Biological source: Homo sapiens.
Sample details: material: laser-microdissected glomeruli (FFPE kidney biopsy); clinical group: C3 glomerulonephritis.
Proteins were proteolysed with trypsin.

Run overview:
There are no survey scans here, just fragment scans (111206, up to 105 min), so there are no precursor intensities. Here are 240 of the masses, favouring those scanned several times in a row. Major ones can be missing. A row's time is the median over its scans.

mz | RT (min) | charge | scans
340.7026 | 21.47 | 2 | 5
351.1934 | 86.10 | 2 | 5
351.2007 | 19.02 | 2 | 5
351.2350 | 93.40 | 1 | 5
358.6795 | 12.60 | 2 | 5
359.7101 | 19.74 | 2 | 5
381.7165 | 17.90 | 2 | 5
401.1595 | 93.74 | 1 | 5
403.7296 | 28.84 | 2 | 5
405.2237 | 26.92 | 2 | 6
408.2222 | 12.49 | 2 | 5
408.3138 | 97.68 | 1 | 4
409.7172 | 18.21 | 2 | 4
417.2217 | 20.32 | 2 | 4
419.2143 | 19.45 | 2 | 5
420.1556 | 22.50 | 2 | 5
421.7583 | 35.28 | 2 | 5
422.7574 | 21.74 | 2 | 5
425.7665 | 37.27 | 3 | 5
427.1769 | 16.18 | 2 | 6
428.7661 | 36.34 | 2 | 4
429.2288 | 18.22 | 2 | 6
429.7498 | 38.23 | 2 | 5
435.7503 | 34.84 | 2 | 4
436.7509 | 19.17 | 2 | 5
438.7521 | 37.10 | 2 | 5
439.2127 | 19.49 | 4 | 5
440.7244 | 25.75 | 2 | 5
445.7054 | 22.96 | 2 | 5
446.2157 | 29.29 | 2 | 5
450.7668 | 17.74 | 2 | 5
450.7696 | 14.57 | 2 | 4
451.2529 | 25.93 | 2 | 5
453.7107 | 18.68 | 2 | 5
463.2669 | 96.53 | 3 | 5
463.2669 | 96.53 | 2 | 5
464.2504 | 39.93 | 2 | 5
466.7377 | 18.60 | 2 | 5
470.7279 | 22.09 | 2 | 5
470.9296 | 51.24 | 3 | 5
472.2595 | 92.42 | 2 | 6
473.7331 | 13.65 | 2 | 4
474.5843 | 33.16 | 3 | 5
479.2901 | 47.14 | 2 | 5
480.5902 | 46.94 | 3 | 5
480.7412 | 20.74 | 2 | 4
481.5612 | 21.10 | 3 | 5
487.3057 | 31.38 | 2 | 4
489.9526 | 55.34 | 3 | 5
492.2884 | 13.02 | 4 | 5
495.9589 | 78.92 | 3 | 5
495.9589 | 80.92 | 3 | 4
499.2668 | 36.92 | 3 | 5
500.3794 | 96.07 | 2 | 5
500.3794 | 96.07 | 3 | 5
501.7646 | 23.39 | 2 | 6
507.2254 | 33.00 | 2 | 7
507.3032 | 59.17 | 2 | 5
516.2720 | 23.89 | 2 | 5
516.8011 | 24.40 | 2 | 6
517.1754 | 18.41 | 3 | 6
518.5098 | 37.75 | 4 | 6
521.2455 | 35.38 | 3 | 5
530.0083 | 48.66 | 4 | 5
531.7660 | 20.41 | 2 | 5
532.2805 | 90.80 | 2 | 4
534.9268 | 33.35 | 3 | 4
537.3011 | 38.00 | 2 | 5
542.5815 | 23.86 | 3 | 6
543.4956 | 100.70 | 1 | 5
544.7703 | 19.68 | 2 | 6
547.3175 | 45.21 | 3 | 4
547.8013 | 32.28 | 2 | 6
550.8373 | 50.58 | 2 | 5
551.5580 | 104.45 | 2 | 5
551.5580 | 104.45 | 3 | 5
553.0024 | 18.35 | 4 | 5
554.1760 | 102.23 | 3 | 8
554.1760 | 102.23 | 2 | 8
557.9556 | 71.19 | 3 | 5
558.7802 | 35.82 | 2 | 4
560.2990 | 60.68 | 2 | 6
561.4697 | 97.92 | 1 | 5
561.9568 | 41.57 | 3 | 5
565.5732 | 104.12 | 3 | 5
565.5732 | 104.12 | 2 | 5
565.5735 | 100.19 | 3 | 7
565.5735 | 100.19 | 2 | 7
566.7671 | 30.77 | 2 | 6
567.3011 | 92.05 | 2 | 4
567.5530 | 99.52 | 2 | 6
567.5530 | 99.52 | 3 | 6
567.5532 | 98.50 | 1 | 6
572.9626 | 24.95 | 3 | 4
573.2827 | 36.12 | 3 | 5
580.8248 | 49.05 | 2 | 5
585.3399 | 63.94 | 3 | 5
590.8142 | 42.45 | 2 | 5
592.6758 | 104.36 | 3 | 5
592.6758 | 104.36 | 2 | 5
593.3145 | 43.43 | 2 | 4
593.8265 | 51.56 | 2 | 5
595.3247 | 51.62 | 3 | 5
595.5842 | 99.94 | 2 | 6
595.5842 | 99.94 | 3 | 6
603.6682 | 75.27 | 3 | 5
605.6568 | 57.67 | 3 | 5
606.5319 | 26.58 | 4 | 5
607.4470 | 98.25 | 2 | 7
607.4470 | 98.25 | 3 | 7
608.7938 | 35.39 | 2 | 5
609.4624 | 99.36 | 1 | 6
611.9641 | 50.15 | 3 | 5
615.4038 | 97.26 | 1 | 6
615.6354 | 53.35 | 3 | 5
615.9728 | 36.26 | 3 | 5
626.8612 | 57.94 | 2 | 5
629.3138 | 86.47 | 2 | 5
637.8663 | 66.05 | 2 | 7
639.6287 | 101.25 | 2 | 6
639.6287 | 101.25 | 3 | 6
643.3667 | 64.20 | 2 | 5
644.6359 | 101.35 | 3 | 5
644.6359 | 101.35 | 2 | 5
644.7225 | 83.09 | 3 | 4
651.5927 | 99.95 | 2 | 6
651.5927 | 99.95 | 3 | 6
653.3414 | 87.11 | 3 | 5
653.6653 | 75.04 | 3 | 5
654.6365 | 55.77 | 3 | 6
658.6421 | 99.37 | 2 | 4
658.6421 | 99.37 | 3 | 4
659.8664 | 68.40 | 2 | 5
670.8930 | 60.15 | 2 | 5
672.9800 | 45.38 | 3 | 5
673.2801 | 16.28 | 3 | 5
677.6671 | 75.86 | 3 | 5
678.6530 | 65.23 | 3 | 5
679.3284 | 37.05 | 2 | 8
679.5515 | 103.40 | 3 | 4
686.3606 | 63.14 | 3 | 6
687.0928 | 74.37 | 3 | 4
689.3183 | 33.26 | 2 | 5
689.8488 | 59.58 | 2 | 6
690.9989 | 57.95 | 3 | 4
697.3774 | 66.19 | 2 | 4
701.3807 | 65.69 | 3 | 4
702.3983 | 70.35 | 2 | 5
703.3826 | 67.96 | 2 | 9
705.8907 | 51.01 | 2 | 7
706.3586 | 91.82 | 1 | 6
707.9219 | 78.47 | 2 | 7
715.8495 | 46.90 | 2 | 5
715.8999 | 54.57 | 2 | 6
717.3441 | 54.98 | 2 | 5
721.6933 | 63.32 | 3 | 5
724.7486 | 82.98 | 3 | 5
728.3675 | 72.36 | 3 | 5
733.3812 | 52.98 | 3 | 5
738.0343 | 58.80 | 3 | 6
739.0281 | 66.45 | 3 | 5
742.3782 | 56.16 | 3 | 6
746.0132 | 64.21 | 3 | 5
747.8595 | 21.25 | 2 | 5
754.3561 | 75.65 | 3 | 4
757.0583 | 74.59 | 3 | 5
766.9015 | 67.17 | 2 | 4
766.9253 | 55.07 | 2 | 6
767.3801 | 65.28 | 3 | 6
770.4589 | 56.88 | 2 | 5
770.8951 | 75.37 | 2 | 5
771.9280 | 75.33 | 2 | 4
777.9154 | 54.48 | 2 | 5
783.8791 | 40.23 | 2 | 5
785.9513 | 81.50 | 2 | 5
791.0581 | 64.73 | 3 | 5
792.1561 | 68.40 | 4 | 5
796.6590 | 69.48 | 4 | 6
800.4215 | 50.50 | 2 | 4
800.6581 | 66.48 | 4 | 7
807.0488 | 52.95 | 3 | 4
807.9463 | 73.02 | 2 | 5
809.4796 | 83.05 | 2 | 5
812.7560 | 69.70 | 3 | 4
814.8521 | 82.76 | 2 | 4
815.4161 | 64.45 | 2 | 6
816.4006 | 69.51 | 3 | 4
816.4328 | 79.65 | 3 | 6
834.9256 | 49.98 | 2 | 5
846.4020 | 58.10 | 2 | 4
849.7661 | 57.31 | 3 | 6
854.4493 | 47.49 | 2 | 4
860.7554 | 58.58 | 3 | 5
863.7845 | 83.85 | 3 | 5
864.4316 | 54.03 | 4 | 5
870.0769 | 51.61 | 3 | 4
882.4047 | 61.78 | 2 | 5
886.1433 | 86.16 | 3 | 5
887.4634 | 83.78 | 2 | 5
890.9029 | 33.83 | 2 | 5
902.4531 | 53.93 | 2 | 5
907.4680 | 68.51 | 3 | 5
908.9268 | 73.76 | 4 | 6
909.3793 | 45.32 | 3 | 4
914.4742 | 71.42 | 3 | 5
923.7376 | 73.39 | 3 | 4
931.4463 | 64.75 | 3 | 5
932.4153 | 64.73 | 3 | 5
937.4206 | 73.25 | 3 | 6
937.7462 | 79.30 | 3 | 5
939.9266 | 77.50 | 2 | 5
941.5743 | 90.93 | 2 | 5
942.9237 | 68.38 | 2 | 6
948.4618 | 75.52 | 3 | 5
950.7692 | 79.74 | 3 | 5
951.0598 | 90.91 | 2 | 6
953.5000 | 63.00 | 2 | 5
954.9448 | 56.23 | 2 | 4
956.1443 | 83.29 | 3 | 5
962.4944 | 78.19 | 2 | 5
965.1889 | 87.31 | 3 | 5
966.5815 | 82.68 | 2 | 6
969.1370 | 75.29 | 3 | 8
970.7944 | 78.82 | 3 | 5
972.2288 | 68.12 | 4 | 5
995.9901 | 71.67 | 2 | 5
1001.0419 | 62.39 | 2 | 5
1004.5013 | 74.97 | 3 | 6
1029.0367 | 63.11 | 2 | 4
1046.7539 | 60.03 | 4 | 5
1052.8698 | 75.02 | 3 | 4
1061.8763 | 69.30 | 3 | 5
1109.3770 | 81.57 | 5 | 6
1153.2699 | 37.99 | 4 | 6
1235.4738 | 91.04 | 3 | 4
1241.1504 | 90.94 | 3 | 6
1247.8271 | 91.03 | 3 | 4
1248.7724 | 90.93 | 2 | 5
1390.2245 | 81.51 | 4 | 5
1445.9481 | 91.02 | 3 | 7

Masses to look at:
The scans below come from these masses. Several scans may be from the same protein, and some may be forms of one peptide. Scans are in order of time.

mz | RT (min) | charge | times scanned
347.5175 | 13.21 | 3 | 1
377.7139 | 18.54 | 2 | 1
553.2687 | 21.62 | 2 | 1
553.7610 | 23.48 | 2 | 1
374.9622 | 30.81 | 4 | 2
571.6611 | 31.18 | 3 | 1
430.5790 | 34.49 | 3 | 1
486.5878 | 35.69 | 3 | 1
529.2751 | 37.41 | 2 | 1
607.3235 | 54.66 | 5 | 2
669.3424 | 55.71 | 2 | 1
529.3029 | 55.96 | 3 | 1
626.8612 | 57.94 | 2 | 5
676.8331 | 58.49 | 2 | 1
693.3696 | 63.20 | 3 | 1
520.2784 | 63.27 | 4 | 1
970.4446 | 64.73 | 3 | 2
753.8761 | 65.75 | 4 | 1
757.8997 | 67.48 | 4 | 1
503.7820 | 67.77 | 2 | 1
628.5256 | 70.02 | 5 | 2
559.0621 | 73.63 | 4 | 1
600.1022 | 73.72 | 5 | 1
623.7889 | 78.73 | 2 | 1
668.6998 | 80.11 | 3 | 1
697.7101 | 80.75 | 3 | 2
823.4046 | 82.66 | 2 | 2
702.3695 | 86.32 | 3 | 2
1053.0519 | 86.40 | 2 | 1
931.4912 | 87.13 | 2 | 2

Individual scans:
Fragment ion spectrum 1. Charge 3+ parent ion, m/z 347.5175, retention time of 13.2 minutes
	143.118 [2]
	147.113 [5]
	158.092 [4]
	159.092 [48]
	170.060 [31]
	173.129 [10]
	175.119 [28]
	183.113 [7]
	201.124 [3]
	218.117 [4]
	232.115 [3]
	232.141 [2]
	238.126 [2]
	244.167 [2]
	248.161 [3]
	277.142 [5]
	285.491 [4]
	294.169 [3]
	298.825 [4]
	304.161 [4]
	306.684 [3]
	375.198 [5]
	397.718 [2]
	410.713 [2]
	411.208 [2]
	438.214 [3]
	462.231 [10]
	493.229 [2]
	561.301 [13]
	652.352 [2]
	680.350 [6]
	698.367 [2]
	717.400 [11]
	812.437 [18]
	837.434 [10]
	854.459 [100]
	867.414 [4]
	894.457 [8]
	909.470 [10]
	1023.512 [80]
Peptide: WHRVSAER
Confidence in the match: very strong
Marked peaks: y1 (175.119) | y2 (304.161) | y3 (375.198) | y4 (462.231) | y5 (561.301) | y6 (717.400) | y7 (854.459) | y7^3 (285.491) | y1-NH3 (158.092) | y7-NH3 (837.434) | b3-NH3^2 (232.115) | internal-HR (294.169) | W immonium (159.092)

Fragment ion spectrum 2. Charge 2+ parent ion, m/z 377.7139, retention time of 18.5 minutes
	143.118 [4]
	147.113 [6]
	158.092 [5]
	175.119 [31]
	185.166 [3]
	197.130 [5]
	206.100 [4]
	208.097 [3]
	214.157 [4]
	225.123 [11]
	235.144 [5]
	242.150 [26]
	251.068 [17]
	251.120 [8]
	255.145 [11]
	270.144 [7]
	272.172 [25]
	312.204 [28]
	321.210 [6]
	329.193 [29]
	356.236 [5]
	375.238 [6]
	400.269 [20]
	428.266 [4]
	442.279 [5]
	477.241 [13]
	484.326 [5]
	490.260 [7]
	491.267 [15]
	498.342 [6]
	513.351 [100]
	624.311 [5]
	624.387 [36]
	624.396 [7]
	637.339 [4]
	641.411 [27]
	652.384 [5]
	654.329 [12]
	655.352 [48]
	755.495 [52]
Peptide: VGS[Dehydrated]SLPGR
Confidence in the match: weak
Not ruled out: VGSS[Dehydrated]LPGR [weak]
Too few site-determining ions to place the modification firmly.
Marked peaks for the first candidate: y1 (175.119) | y3 (329.193) | y4 (442.279) | y7 (655.352) | y1-NH3 (158.092) | y7-H2O (637.339)

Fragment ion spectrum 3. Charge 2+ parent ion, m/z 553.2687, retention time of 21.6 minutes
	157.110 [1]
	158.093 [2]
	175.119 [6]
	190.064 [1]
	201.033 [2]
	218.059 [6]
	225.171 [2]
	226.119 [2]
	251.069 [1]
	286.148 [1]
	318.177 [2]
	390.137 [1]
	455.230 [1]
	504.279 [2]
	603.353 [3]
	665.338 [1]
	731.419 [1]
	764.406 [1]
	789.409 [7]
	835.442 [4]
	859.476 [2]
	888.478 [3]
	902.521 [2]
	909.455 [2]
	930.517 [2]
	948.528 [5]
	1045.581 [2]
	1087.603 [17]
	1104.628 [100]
Peptide: GC[Carbamidomethyl]VGEVSVNGK
Confidence in the match: strong
Marked peaks: y3 (318.177) | y5 (504.279) | y8 (789.409) | y9 (888.478) | b2 (218.059) | a2 (190.064)
Apparently also in the isolation window: RLAVYQAGAR, 2+, precursor 552.82. Ions: y1 (175.119) | y6 (665.338) | b6 (731.419) | y7 (764.406) | y8 (835.442) | b8 (859.476) | b9 (930.517) | y9 (948.528)

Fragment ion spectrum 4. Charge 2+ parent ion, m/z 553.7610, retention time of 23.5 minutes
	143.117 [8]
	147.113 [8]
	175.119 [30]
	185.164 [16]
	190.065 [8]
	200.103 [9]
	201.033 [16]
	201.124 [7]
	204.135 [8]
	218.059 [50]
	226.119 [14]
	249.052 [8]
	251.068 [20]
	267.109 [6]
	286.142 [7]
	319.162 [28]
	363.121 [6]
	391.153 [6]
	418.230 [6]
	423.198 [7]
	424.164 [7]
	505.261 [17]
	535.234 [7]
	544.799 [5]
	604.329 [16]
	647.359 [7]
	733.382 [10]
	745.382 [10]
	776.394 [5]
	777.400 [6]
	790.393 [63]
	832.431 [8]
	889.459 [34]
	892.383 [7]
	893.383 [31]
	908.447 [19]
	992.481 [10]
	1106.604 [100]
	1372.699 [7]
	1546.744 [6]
Against scan 3, the neutral mass is about 0.98 Da heavier. Shared peaks include that scan's b2. Moved by the same mass: scan 3's y3 to 319.162, y5 to 505.261, y8 to 790.393, y9 to 889.459.
Peptide: GC[Carbamidomethyl]VGEVSVN[Deamidated]GK
Confidence in the match: very strong
Marked peaks: y1 (147.113) | y2 (204.135) | y3 (319.162) | y4 (418.230) | y5 (505.261) | y6 (604.329) | y8 (790.393) | y9 (889.459) | b2 (218.059) | a2 (190.065) | internal-VGE (286.142)

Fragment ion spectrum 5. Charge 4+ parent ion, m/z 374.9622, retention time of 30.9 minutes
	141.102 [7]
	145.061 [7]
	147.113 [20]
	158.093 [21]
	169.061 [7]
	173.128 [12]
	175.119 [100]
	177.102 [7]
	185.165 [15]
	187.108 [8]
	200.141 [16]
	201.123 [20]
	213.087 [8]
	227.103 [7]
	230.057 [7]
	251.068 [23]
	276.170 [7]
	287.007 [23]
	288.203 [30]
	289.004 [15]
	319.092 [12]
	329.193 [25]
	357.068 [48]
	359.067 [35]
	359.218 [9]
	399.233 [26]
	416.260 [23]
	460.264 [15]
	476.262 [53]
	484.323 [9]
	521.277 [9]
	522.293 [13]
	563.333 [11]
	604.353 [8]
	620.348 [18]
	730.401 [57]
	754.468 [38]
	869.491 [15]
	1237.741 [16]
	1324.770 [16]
Peptide: DGSLRVN[Deamidated]GGRPVLR
Confidence in the match: very strong
Marked peaks: y1 (175.119) | y2 (288.203) | y4 (484.323) | y7 (754.468) | y8 (869.491) | y11 (1237.741) | y12 (1324.770) | y1-NH3 (158.093) | a2 (145.061)

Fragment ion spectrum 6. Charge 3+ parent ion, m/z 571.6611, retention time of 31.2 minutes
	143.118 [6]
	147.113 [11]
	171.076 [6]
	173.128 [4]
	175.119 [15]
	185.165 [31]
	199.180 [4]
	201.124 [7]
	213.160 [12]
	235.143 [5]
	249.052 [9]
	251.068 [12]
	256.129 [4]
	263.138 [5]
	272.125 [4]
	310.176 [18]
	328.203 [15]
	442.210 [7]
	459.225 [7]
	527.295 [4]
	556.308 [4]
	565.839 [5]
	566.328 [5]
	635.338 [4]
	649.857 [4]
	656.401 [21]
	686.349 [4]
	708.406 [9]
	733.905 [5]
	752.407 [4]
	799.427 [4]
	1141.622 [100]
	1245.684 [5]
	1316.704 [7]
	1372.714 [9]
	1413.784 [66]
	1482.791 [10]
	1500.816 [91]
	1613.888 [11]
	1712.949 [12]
Peptide: no reliable match

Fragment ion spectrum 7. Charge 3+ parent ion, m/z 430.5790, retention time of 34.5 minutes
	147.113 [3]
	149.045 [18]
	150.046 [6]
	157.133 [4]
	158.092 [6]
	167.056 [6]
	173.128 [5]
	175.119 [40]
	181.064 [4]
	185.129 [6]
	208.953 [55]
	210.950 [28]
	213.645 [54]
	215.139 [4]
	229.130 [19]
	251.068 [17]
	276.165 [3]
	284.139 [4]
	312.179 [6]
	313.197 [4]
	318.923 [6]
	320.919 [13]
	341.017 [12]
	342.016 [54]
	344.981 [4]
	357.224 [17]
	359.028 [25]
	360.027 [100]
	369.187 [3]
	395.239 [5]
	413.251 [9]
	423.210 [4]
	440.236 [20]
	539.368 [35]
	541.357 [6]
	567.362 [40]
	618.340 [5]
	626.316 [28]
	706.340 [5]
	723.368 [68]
Peptide: LRSPLPWQHR
Confidence in the match: very strong
Marked peaks: y1 (175.119) | y2 (312.179) | y3 (440.236) | y4 (626.316) | y5 (723.368) | b3 (357.224) | b5 (567.362) | y1-NH3 (158.092) | y3-NH3 (423.210) | y5-NH3 (706.340) | a5 (539.368)

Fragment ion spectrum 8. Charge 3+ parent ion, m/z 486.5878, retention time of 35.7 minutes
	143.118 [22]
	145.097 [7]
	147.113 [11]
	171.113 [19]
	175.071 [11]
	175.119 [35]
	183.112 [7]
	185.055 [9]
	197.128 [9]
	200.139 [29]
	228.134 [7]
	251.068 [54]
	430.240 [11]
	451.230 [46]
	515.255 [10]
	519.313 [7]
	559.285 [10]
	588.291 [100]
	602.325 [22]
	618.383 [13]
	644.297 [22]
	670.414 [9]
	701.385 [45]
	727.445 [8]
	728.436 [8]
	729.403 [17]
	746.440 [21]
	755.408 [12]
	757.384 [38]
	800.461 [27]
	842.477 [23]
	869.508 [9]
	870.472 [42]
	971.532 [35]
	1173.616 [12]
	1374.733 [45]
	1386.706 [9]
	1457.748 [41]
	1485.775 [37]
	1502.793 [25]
Peptide: ATARN[Deamidated]ELLHFER
Confidence in the match: strong
Marked peaks: y1 (175.119) | y3 (451.230) | y4 (588.291) | y5 (701.385) | y11 (1386.706) | b5 (515.255) | b6 (644.297) | b7 (757.384) | b8 (870.472) | a2 (145.097) | a8 (842.477) | precursor (1457.748)

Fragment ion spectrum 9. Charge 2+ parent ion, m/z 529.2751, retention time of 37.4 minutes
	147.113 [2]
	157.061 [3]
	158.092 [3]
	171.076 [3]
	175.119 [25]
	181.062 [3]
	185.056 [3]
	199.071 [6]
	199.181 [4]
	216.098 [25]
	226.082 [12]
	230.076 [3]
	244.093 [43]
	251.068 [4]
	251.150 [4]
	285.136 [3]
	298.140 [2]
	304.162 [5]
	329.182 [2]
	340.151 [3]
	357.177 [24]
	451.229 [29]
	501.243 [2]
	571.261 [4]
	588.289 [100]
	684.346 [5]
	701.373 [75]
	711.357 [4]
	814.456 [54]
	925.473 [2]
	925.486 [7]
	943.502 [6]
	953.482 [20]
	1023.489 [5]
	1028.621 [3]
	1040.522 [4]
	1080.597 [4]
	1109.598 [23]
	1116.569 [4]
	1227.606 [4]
Compared with scan 8, the neutral mass is about 400.21 Da lighter. Recurring here: scan 8's y1, y3, y4 and y5. Shifted by that mass: that scan's b6 to 244.093 (b2 here), b7 to 357.177 (b3 here).
Peptide: NELLHFER
Confidence in the match: very strong
Marked peaks: y1 (175.119) | y2 (304.162) | y3 (451.229) | y4 (588.289) | y5 (701.373) | y6 (814.456) | y7 (943.502) | b2 (244.093) | b3 (357.177) | y1-NH3 (158.092) | y4-NH3 (571.261) | y5-NH3 (684.346) | y7-H2O (925.486) | b2-H2O (226.082) | b3-NH3 (340.151) | a2 (216.098) | a3 (329.182) | internal-LH (251.150) | internal-HF (285.136)

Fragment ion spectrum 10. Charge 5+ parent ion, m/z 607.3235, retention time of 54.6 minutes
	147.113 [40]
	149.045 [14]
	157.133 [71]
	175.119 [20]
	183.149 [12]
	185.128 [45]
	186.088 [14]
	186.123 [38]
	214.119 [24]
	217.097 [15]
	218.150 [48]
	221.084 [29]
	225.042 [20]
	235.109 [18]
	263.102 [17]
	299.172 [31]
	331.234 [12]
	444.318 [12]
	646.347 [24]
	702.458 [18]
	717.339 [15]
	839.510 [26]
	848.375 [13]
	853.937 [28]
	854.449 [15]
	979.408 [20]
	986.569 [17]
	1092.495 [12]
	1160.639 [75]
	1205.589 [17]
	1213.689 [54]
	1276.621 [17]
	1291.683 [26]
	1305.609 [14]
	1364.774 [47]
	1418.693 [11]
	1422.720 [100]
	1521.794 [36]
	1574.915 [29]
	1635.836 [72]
Peptide: FDAGSGM[Oxidation]ATIRHPTPLALGHFHTVTLLR
Confidence in the match: strong
Marked peaks: y1 (175.119) | y6 (702.458) | y7 (839.510) | y8 (986.569) | y12 (1364.774) | y14 (1574.915) | b2 (263.102) | a2 (235.109)
Apparently also in the isolation window: LANVMMGPYRQDLLAK, 3+, precursor 607.32. Ions: y1 (147.113) | b2 (185.128) | y2 (218.150) | b3 (299.172) | y3 (331.234) | y4 (444.318) | b7 (717.339) | y10 (1160.639) | y11 (1291.683) | y12 (1422.720) | y13 (1521.794) | y14 (1635.836)

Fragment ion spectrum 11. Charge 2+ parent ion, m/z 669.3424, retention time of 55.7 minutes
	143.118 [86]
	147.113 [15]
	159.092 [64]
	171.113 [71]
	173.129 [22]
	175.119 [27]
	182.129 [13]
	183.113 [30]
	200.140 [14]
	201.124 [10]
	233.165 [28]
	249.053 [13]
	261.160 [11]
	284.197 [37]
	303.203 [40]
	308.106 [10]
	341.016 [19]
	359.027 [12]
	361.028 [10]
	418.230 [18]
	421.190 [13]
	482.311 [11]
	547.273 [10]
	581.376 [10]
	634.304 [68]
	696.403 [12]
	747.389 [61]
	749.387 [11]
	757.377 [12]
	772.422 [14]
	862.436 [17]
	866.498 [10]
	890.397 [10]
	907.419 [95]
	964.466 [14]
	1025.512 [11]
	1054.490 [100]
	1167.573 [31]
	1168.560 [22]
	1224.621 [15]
Peptide: AVLFC[Carbamidomethyl]LSEDK[Formyl]K
Confidence in the match: strong
Marked peaks: y1 (147.113) | y2 (303.203) | y3 (418.230) | y4 (547.273) | y5 (634.304) | y6 (747.389) | y7 (907.419) | y8 (1054.490) | y9 (1167.573) | b2 (171.113) | b3 (284.197) | y7-NH3 (890.397) | a2 (143.118) | internal-LS-CO (173.129) | internal-LS-H2O (183.113) | internal-LS (201.124) | internal-LF-CO (233.165) | internal-LF (261.160) | internal-FC[Carbamidomethyl] (308.106) | internal-LFC[Carbamidomethyl] (421.190)

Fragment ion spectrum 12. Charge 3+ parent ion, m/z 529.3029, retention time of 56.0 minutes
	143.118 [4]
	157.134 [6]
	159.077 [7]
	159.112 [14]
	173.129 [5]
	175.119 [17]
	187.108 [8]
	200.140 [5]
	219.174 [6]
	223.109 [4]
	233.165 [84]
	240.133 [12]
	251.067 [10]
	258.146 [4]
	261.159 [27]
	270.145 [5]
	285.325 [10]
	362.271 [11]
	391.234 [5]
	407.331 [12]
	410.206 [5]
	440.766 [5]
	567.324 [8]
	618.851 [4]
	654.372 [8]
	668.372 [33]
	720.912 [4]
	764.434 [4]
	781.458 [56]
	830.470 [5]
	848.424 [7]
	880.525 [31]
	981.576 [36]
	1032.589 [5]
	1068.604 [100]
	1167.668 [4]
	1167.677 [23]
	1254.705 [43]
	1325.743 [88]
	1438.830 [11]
Peptide: FLASVSTVLTSK[Methyl]YR
Confidence in the match: strong
Marked peaks: y1 (175.119) | y4 (567.324) | y5 (668.372) | y6 (781.458) | y6^2 (391.234) | y7 (880.525) | y7^2 (440.766) | y8 (981.576) | y9 (1068.604) | y10 (1167.677) | y11 (1254.705) | y12 (1325.743) | y13 (1438.830) | b2 (261.159) | y6-NH3 (764.434) | y11-H2O^2 (618.851) | y12-H2O^2 (654.372) | a2 (233.165) | internal-AS (159.077) | internal-SV-CO (159.112) | internal-SV (187.108) | internal-ASV-H2O (240.133) | internal-ASV (258.146)

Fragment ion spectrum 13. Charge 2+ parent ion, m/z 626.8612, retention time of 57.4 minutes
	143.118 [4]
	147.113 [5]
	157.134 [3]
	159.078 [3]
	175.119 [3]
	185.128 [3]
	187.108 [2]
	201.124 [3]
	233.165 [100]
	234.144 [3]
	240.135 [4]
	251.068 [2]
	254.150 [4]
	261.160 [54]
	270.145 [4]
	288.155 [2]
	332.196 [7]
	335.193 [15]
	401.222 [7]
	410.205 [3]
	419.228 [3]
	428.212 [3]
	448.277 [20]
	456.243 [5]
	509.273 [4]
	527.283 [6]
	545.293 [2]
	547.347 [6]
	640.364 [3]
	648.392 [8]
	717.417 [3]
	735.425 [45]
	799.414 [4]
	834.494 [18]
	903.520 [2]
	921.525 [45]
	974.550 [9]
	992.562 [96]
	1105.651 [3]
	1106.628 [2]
Compared with scan 12, the neutral mass is about 333.18 Da lighter. Shared peaks include scan 12's b2. Moved by the same mass: that scan's y4 to 234.144 (y2 here), y5 to 335.193 (y3 here), y6 to 448.277 (y4 here), y7 to 547.347 (y5 here), y8 to 648.392 (y6 here).
Peptide: FLASVSTVLTSK
Confidence in the match: very strong
Marked peaks: y1 (147.113) | y2 (234.144) | y3 (335.193) | y4 (448.277) | y5 (547.347) | y6 (648.392) | y7 (735.425) | y8 (834.494) | y9 (921.525) | y10 (992.562) | y11 (1105.651) | b2 (261.160) | b3 (332.196) | b4 (419.228) | y7-H2O (717.417) | y9-H2O (903.520) | y10-H2O (974.550) | b4-H2O (401.222) | a2 (233.165) | internal-LA-CO (157.134) | internal-AS (159.078) | internal-LA (185.128) | internal-SV (187.108) | internal-TV (201.124) | internal-VST-H2O (270.145) | internal-VST (288.155)

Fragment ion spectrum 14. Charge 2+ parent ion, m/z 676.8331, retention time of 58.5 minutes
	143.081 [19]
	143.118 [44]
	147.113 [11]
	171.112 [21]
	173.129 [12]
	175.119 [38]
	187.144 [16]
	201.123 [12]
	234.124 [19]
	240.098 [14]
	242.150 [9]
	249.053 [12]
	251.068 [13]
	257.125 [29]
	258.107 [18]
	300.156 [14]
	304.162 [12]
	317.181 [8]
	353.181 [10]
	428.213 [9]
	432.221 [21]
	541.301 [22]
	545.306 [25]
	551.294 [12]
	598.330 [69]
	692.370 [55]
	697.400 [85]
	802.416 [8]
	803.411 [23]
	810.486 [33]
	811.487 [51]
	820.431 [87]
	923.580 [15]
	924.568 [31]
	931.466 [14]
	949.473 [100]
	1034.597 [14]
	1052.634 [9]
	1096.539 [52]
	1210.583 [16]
Peptide: AANFEQFLQER
Confidence in the match: very strong
Marked peaks: y1 (175.119) | y2 (304.162) | y3 (432.221) | y4 (545.306) | y5 (692.370) | y6 (820.431) | y7 (949.473) | y8 (1096.539) | y9 (1210.583) | b2 (143.081) | b3 (257.125) | y6-H2O (802.416) | y6-NH3 (803.411) | y7-H2O (931.466) | b3-NH3 (240.098) | internal-LQ (242.150) | internal-EQ (258.107)

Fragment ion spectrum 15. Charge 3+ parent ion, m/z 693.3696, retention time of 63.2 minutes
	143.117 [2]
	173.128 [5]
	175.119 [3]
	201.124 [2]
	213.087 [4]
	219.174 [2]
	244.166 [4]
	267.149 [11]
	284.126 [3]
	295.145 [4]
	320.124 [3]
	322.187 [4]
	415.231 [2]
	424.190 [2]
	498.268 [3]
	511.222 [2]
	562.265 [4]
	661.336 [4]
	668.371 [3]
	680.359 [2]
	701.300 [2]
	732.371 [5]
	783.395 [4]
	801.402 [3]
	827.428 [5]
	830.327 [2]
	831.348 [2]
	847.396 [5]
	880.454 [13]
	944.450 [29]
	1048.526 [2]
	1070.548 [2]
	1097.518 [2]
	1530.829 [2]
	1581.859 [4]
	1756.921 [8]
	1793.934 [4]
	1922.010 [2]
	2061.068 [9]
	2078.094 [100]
Peptide: RQPDFISFGLVGGRPEFR
Confidence in the match: strong
Marked peaks: y1 (175.119) | y2 (322.187) | y14 (1581.859) | y16 (1793.934) | y17 (1922.010) | b9 (1048.526) | b14 (1530.829) | b16 (1756.921) | y7-NH3 (801.402) | precursor (2078.094)

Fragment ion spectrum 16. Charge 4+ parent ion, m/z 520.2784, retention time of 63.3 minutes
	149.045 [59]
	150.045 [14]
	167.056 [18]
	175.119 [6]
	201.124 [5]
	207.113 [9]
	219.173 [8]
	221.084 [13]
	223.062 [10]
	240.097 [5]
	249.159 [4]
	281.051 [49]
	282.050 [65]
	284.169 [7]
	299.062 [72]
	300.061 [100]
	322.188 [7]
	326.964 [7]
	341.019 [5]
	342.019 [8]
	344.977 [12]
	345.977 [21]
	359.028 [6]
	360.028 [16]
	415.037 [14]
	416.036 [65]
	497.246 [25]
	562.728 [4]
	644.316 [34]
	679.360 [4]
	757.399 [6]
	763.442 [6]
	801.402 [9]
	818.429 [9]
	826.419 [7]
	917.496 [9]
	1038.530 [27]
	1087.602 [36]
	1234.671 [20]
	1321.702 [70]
Peptide: RQPDFISFGLVGGRPEFR
Confidence in the match: very strong
Marked peaks: y1 (175.119) | y2 (322.188) | y7 (818.429) | y8 (917.496) | y10 (1087.602) | y11 (1234.671) | y12 (1321.702) | b4 (497.246) | b5 (644.316) | b6 (757.399) | y7-NH3 (801.402) | b7-H2O (826.419)

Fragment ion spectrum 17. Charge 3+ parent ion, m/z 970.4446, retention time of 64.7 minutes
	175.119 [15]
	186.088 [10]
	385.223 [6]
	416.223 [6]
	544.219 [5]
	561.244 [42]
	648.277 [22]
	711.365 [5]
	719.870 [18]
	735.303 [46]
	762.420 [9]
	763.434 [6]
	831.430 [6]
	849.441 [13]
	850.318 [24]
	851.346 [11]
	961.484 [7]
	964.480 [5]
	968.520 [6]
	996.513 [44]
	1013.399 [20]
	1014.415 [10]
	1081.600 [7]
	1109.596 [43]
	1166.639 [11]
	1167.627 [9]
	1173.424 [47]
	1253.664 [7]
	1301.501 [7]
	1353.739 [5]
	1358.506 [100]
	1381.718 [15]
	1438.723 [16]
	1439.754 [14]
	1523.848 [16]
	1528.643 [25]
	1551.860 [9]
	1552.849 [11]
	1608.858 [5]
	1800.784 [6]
Peptide: RLDLTYSFLGSQGIGQC[Carbamidomethyl]YDSSPC[Carbamidomethyl]ER
Confidence in the match: very strong
Marked peaks: y1 (175.119) | y4 (561.244) | y5 (648.277) | y6 (735.303) | y8 (1013.399) | y9 (1173.424) | y10 (1301.501) | y11 (1358.506) | y13 (1528.643) | b3 (385.223) | b6 (762.420) | b7 (849.441) | b8 (996.513) | b9 (1109.596) | b10 (1166.639) | b11 (1253.664) | b12 (1381.718) | b13 (1438.723) | b13^2 (719.870) | b15 (1608.858) | y4-NH3 (544.219) | b7-H2O (831.430) | b7-H2O^2 (416.223) | b13-NH3^2 (711.365) | a8 (968.520) | a9 (1081.600) | internal-QG (186.088)

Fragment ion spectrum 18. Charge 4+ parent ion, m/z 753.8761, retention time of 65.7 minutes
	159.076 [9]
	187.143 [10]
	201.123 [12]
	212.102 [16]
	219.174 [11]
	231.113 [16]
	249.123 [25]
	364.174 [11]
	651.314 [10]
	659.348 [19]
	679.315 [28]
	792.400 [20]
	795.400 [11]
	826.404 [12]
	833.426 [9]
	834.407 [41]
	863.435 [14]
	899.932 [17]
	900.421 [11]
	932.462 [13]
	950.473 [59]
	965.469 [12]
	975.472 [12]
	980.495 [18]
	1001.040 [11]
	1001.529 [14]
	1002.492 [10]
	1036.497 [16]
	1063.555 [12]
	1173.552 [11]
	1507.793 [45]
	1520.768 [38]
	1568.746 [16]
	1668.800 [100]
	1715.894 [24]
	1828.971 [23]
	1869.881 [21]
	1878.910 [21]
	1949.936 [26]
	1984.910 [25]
Peptide: KVADALTNAVAHVDDM[Oxidation]PNALSALSDLHAH
Confidence in the match: moderate
Not ruled out: KVADALTNAVAHVDDMP[Oxidation]NALSALSDLHAH [very weak]
Too few site-determining ions to place the modification firmly.
Marked peaks for the first candidate: y3 (364.174) | y6 (679.315) | y7 (792.400) | y8 (863.435) | y9 (950.473) | y10 (1063.555) | b15 (1520.768) | b16^2 (834.407) | b18 (1878.910) | b19 (1949.936) | b19^2 (975.472) | y9-H2O (932.462)

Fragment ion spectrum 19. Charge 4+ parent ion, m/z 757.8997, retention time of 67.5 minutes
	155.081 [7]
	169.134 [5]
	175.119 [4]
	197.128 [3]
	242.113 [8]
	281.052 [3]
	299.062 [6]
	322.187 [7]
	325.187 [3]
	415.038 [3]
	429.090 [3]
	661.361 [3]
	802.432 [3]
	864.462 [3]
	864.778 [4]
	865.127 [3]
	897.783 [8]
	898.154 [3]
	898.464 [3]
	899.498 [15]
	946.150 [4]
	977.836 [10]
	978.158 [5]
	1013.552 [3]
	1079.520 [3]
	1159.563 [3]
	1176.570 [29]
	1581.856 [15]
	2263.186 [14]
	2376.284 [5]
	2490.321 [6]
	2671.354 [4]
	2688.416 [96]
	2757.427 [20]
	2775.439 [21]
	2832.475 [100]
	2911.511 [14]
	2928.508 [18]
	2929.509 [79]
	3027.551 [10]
Relative to scan 15, this peptide measures about 950.48 Da heavier. The peaks in common include that scan's y1, y2 and y14.
Peptide: VPGSPTNLANRQPDFISFGLVGGRPEFR
Confidence in the match: strong
Marked peaks: y1 (175.119) | y2 (322.187) | y12^2 (661.361) | y14 (1581.856) | y20 (2263.186) | y21 (2376.284) | y22 (2490.321) | y23^3 (864.462) | y24 (2688.416) | y25 (2775.439) | y26 (2832.475) | y27 (2929.509) | b2 (197.128) | y8-H2O (899.498) | y9-NH3 (1013.552) | y24-NH3 (2671.354) | y25-H2O (2757.427) | y27-H2O (2911.511) | a2 (169.134) | internal-PG (155.081) | internal-PGS (242.113)

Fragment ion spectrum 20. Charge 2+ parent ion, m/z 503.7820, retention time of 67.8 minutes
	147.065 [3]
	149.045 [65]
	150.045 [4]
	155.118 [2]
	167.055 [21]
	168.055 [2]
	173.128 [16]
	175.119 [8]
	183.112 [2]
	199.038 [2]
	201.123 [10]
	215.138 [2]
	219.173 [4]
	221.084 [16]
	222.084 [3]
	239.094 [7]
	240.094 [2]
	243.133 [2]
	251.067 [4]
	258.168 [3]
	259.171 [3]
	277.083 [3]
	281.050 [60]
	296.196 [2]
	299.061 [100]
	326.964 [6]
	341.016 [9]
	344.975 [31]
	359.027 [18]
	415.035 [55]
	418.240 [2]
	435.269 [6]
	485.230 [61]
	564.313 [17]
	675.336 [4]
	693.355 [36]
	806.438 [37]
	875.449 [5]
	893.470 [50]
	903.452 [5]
Peptide: LSLEEFIR
Confidence in the match: very strong
Marked peaks: y1 (175.119) | y3 (435.269) | y4 (564.313) | y5 (693.355) | y6 (806.438) | y7 (893.470) | b2 (201.123) | y3-NH3 (418.240) | b2-H2O (183.112) | b3-H2O (296.196) | a2 (173.128)

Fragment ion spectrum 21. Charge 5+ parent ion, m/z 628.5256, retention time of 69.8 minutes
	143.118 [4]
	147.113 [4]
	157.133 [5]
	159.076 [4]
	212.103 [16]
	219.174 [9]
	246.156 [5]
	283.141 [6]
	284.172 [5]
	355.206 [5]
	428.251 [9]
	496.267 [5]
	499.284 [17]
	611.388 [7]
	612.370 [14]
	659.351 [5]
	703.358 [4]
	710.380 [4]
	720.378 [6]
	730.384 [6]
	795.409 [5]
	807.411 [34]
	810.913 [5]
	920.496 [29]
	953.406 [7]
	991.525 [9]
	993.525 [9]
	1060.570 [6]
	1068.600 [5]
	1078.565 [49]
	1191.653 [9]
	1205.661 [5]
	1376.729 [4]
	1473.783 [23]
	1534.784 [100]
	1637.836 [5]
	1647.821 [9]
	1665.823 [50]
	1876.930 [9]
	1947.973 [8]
Peptide: K[Methyl]VADALTNAVAHVDDMPNALSALSDLHAHK
Confidence in the match: moderate
Not ruled out: KVAD[Methyl]ALTNAVAHVDDMPNALSALSDLHAHK [very weak]
Too few site-determining ions to place the modification firmly.
Marked peaks for the first candidate: y1 (147.113) | y2 (284.172) | y3 (355.206) | y6 (720.378) | y7 (807.411) | y8 (920.496) | y9 (991.525) | y9^2 (496.267) | y10 (1078.565) | y11 (1191.653) | y13 (1376.729) | y14 (1473.783) | b4 (428.251) | b5 (499.284) | b6 (612.370) | b11 (1068.600) | b12 (1205.661) | b14^2 (710.380) | b15 (1534.784) | b16 (1665.823) | b18 (1876.930) | b19 (1947.973) | y6-NH3 (703.358) | b16-H2O (1647.821) | a16 (1637.836) | internal-SA (159.076) | internal-PN (212.103) | internal-PNA (283.141)

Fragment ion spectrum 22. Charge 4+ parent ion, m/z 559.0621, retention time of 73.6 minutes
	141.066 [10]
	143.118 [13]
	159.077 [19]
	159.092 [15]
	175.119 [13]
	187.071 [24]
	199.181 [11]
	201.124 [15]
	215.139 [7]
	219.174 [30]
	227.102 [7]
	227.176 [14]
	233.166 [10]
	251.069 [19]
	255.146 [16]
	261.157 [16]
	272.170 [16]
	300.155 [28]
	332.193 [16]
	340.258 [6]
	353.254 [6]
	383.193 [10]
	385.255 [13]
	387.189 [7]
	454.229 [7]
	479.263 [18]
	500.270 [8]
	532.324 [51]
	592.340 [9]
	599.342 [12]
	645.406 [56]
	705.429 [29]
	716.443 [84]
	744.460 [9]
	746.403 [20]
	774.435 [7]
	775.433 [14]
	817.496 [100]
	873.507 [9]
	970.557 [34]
Peptide: K[Methyl]EDLVFIFWAPESAPLK[Methyl]SK
Confidence in the match: very weak
Marked peaks: y7 (744.460) | y8 (873.507) | y9 (970.557) | b3 (387.189) | b4 (500.270) | b5 (599.342) | b6 (746.403) | W immonium (159.092)

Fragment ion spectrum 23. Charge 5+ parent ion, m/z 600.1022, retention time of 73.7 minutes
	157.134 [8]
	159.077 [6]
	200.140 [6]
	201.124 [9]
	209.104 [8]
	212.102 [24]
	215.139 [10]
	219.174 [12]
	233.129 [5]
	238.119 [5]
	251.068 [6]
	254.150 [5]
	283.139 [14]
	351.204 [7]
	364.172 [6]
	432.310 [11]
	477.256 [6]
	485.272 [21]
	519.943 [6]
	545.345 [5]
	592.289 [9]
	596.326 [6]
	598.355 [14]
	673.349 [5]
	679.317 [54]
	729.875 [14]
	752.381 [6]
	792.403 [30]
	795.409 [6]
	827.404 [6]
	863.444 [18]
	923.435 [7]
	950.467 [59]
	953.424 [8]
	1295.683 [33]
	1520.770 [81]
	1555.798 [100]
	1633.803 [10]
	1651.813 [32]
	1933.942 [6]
Peptide: KVADALTNAVAHVDDMPNALSALSDLHAH
Confidence in the match: strong
Marked peaks: y3 (364.172) | y4 (477.256) | y5 (592.289) | y6 (679.317) | y7 (792.403) | y8 (863.444) | y9 (950.467) | y13^2 (673.349) | b5 (485.272) | b6 (598.355) | b12^2 (596.326) | b15 (1520.770) | b16 (1651.813) | b19 (1933.942) | y2-H2O (209.104) | b15-NH3^2 (752.381) | b16-H2O (1633.803) | b18-NH3^2 (923.435) | internal-SA (159.077) | internal-LS (201.124) | internal-PN (212.102) | internal-LT (215.139) | internal-PNA (283.139)

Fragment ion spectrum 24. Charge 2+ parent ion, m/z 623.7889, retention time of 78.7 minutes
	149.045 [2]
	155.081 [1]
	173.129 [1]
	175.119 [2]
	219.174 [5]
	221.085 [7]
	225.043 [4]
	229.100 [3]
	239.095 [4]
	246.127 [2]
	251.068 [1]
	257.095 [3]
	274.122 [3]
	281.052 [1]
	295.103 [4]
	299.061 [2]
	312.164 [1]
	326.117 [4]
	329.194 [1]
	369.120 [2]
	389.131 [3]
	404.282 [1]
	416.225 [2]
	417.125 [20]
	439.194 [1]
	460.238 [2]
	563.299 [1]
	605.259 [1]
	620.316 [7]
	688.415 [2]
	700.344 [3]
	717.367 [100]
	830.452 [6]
Peptide: C[Pyro-carbamidomethyl]LC[Carbamidomethyl]LPGFSGPR
Confidence in the match: moderate
Marked peaks: y1 (175.119) | y3 (329.194) | y4 (416.225) | y5 (563.299) | y6 (620.316) | y7 (717.367) | y8 (830.452) | b2 (257.095) | b3 (417.125) | y3-NH3 (312.164) | y7-NH3 (700.344) | a2 (229.100) | a3 (389.131) | internal-PG (155.081) | internal-LC[Carbamidomethyl]-CO (246.127) | internal-LC[Carbamidomethyl] (274.122)

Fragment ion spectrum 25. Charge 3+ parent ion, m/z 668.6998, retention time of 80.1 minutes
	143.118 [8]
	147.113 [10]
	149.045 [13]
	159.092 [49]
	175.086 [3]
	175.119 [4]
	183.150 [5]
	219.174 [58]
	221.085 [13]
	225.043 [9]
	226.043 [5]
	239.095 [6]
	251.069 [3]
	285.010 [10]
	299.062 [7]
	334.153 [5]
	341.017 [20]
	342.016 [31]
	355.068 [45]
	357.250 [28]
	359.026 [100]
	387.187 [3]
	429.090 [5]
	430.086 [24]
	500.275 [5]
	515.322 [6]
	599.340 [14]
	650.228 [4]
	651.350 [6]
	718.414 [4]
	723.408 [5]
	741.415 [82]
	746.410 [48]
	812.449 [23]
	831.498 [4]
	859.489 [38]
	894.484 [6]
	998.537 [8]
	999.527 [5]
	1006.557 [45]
Peptide: K[Methyl]EDLVFIFWAPESAPLK
Confidence in the match: strong
Marked peaks: y1 (147.113) | y3 (357.250) | y5 (515.322) | y7 (741.415) | y8 (812.449) | y9 (998.537) | b3 (387.187) | b4 (500.275) | b5 (599.340) | b6 (746.410) | b7 (859.489) | b8 (1006.557) | y7-H2O (723.408) | a6 (718.414) | a7 (831.498) | internal-FW (334.153) | W immonium (159.092)

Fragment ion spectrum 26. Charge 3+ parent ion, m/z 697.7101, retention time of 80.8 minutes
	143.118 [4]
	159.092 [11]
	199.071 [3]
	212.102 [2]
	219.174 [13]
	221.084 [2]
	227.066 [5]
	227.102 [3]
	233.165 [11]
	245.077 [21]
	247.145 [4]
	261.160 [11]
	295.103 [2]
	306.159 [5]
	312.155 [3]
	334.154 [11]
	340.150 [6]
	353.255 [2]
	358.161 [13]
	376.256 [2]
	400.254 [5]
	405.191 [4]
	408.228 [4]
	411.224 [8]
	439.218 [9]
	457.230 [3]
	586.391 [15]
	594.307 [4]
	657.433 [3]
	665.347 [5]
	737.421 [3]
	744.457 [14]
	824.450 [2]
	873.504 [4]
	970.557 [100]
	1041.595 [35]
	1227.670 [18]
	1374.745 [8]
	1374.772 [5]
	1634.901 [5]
Peptide: EDLVFIFWAPESAPLKSK[Methyl]
Confidence in the match: weak
Not ruled out: EDLVFIFWAPESAPLK[Methyl]SK [weak]
Too few site-determining ions to place the modification firmly.
Marked peaks for the first candidate: y3 (376.256) | y5 (586.391) | y6 (657.433) | y7 (744.457) | y8 (873.504) | y9 (970.557) | y10 (1041.595) | y11 (1227.670) | y12 (1374.745) | y14 (1634.901) | b2 (245.077) | b3 (358.161) | b4 (457.230) | y1-H2O (143.118) | b2-H2O (227.066) | b3-H2O (340.150) | b4-H2O (439.218) | internal-PE (227.102) | internal-FI-CO (233.165) | internal-VF (247.145) | internal-FI (261.160) | internal-FW-CO (306.159) | internal-FW (334.154) | internal-FWA (405.191) | internal-FIF (408.228) | internal-FIFW (594.307) | W immonium (159.092)

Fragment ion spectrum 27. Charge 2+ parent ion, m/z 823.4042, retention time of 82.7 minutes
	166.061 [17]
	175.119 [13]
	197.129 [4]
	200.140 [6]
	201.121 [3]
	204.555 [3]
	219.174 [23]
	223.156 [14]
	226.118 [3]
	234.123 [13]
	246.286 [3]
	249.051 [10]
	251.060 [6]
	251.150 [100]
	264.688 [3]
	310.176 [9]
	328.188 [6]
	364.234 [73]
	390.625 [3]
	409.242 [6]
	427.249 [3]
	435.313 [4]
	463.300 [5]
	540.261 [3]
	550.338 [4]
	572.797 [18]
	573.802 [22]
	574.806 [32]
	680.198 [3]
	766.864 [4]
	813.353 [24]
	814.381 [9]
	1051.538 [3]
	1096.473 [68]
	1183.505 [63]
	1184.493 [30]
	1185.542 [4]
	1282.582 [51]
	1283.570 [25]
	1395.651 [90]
Peptide: LHLVSPADSGEYVCR
Confidence in the match: very strong
Marked peaks: y1 (175.119) | y4 (540.261) | y7 (813.353) | y10 (1096.473) | y11 (1183.505) | y12 (1282.582) | y13 (1395.651) | y14^2 (766.864) | b2 (251.150) | b3 (364.234) | b4 (463.300) | b5 (550.338) | a2 (223.156)

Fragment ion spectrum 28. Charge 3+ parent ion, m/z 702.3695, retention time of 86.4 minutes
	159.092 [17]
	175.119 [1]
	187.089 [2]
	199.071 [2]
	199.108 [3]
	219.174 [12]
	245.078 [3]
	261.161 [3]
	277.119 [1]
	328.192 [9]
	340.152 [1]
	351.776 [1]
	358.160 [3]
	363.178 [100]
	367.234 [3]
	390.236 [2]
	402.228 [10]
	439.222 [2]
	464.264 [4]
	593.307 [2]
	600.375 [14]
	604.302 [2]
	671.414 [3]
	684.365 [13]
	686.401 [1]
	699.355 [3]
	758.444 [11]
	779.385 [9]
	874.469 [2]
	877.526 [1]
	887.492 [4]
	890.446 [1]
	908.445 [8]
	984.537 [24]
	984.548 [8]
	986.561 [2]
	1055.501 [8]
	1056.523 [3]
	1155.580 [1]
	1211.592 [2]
Peptide: EDLVFIFWAPESAPLK[Formyl]SK
Confidence in the match: weak
Not ruled out: EDLVFIFWAPESAPLKSK[Formyl] [very weak]
Too few site-determining ions to place the modification firmly.
Marked peaks for the first candidate: y3 (390.236) | y5 (600.375) | y6 (671.414) | y7 (758.444) | y8 (887.492) | y9 (984.537) | y15^2 (874.469) | b2 (245.078) | b3 (358.160) | b5 (604.302) | b3-H2O (340.152) | b4-H2O (439.222) | internal-PLK[Formyl] (367.234) | W immonium (159.092)

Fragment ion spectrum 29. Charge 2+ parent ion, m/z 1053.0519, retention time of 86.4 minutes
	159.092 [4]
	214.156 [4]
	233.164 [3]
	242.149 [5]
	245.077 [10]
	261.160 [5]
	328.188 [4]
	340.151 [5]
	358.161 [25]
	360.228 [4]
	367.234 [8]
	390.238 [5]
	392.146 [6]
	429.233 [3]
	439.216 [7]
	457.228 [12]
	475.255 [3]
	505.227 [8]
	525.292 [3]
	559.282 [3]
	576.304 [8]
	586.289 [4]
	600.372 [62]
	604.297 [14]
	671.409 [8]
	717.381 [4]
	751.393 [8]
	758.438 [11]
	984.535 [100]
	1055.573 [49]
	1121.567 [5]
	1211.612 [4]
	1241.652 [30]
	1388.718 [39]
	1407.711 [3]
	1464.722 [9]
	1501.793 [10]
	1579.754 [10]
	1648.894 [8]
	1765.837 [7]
Peptide: EDLVFIFWAPESAPLK[Formyl]SK
Confidence in the match: moderate
Not ruled out: EDLVFIFWAPESAPLKSK[Formyl] [very weak]
Too few site-determining ions to place the modification firmly.
Marked peaks for the first candidate: y3 (390.238) | y5 (600.372) | y6 (671.409) | y7 (758.438) | y9 (984.535) | y10 (1055.573) | y11 (1241.652) | y12 (1388.718) | y13 (1501.793) | b2 (245.077) | b3 (358.161) | b4 (457.228) | b5 (604.297) | b6 (717.381) | b9 (1121.567) | b3-H2O (340.151) | b4-H2O (439.216) | b5-H2O (586.289) | a4 (429.233) | a5 (576.304) | internal-FI-CO (233.164) | internal-FI (261.160) | internal-DLV (328.188) | internal-LVF (360.228) | internal-PLK[Formyl] (367.234) | internal-DLVF (475.255) | W immonium (159.092)

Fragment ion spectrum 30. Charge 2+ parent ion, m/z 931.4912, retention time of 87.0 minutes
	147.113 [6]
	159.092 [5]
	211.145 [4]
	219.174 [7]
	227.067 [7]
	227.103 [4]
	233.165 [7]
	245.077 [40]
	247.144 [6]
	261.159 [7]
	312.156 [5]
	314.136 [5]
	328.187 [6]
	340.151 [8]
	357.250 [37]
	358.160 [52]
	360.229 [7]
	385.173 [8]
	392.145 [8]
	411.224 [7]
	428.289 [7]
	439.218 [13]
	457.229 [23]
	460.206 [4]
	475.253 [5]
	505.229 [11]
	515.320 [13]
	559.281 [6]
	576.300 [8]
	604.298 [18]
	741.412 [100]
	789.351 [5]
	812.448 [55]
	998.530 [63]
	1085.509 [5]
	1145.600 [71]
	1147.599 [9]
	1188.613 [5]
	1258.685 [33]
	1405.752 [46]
Relative to scan 25, this peptide measures about 142.11 Da lighter. Shared peaks include that scan's y1, y3, y5, y7, y8 and y9. Moved by the same mass: that scan's b3 to 245.077 (b2 here), b4 to 358.160 (b3 here), b5 to 457.229 (b4 here), b6 to 604.298 (b5 here).
Peptide: EDLVFIFWAPESAPLK
Confidence in the match: very strong
Marked peaks: y1 (147.113) | y3 (357.250) | y4 (428.289) | y5 (515.320) | y7 (741.412) | y8 (812.448) | y9 (998.530) | y10 (1145.600) | y11 (1258.685) | y12 (1405.752) | b2 (245.077) | b3 (358.160) | b4 (457.229) | b5 (604.298) | b2-H2O (227.067) | b3-H2O (340.151) | b4-H2O (439.218) | a5 (576.300) | internal-PL (211.145) | internal-PE (227.103) | internal-FI-CO (233.165) | internal-VF (247.144) | internal-FI (261.159) | internal-PES (314.136) | internal-DLV (328.187) | internal-LVF (360.229) | internal-APES (385.173) | internal-DLVF (475.253) | W immonium (159.092)

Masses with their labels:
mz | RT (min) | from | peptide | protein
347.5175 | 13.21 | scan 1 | WHRVSAER | HSPG2
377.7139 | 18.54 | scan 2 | VGS[Dehydrated]SLPGR (site uncertain) | HSPG2
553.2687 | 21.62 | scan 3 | GC[Carbamidomethyl]VGEVSVNGK | HSPG2
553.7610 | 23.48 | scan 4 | GC[Carbamidomethyl]VGEVSVN[Deamidated]GK | HSPG2
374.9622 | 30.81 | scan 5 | DGSLRVN[Deamidated]GGRPVLR | HSPG2
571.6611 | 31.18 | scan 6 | no label | -
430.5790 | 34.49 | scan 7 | LRSPLPWQHR | HSPG2
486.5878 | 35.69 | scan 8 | ATARN[Deamidated]ELLHFER | HSPG2
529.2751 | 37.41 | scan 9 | NELLHFER | HSPG2
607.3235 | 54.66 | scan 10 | FDAGSGM[Oxidation]ATIRHPTPLALGHFHTVTLLR | HSPG2
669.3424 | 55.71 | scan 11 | AVLFC[Carbamidomethyl]LSEDK[Formyl]K | CFL1
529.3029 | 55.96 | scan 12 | FLASVSTVLTSK[Methyl]YR | HBA1 (or a close relative)
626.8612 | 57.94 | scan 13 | FLASVSTVLTSK | HBA1 (or a close relative)
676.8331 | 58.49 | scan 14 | AANFEQFLQER | RPL22
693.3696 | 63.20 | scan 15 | RQPDFISFGLVGGRPEFR | HSPG2
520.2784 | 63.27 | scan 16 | RQPDFISFGLVGGRPEFR | HSPG2
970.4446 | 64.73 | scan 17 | RLDLTYSFLGSQGIGQC[Carbamidomethyl]YDSSPC[Carbamidomethyl]ER | HSPG2
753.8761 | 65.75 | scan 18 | KVADALTNAVAHVDDM[Oxidation]PNALSALSDLHAH (site uncertain) | HBA1 (or a close relative)
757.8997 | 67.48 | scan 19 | VPGSPTNLANRQPDFISFGLVGGRPEFR | HSPG2
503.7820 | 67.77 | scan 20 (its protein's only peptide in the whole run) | LSLEEFIR | HPCA (or a close relative) (rests on one peptide)
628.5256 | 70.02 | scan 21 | K[Methyl]VADALTNAVAHVDDMPNALSALSDLHAHK (site uncertain) | HBA1 (or a close relative)
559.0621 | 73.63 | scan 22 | K[Methyl]EDLVFIFWAPESAPLK[Methyl]SK (only a guess) | CFL1 (or a close relative), if the peptide is right
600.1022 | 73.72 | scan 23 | KVADALTNAVAHVDDMPNALSALSDLHAH | HBA1 (or a close relative)
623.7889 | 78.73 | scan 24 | C[Pyro-carbamidomethyl]LC[Carbamidomethyl]LPGFSGPR (uncertain) | HSPG2, if the peptide is right
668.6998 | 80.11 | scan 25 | K[Methyl]EDLVFIFWAPESAPLK | CFL1 (or a close relative)
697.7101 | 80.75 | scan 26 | EDLVFIFWAPESAPLKSK[Methyl] (site uncertain) | CFL1 (or a close relative)
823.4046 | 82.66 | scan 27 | LHLVSPADSGEYVCR | HSPG2
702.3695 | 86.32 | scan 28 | EDLVFIFWAPESAPLK[Formyl]SK (site uncertain) | CFL1 (or a close relative)
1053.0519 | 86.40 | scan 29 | EDLVFIFWAPESAPLK[Formyl]SK (site uncertain) | CFL1 (or a close relative)
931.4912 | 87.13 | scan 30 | EDLVFIFWAPESAPLK | CFL1 (or a close relative)

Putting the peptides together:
- Scans 1, 2, 3, 4, 5, 7, 8, 9, 10, 15, 16, 17, 19 and 27: 12 peptides of Basement membrane-specific heparan sulfate proteoglycan core protein (HSPG2, P98160). These scans cover residues 2978-2992, 3248-3257, 3335-3354, 3709-3764, 4013-4020, 4024-4037 and 4075-4110 of its 4391 residues. Scan 24 may belong here too.
- Scans 11, 25, 26, 28, 29 and 30: 4 peptides of Cofilin-1 (CFL1, P23528). These scans cover residues 35-45 and 96-114 of its 166 residues. 3 of the peptides could also come from a close relative. Scan 22 may belong here too.
- Scans 12, 13, 18, 21 and 23: 4 peptides of Hemoglobin subunit alpha (HBA1, P69905). These scans cover residues 62-91 and 129-142 of its 142 residues.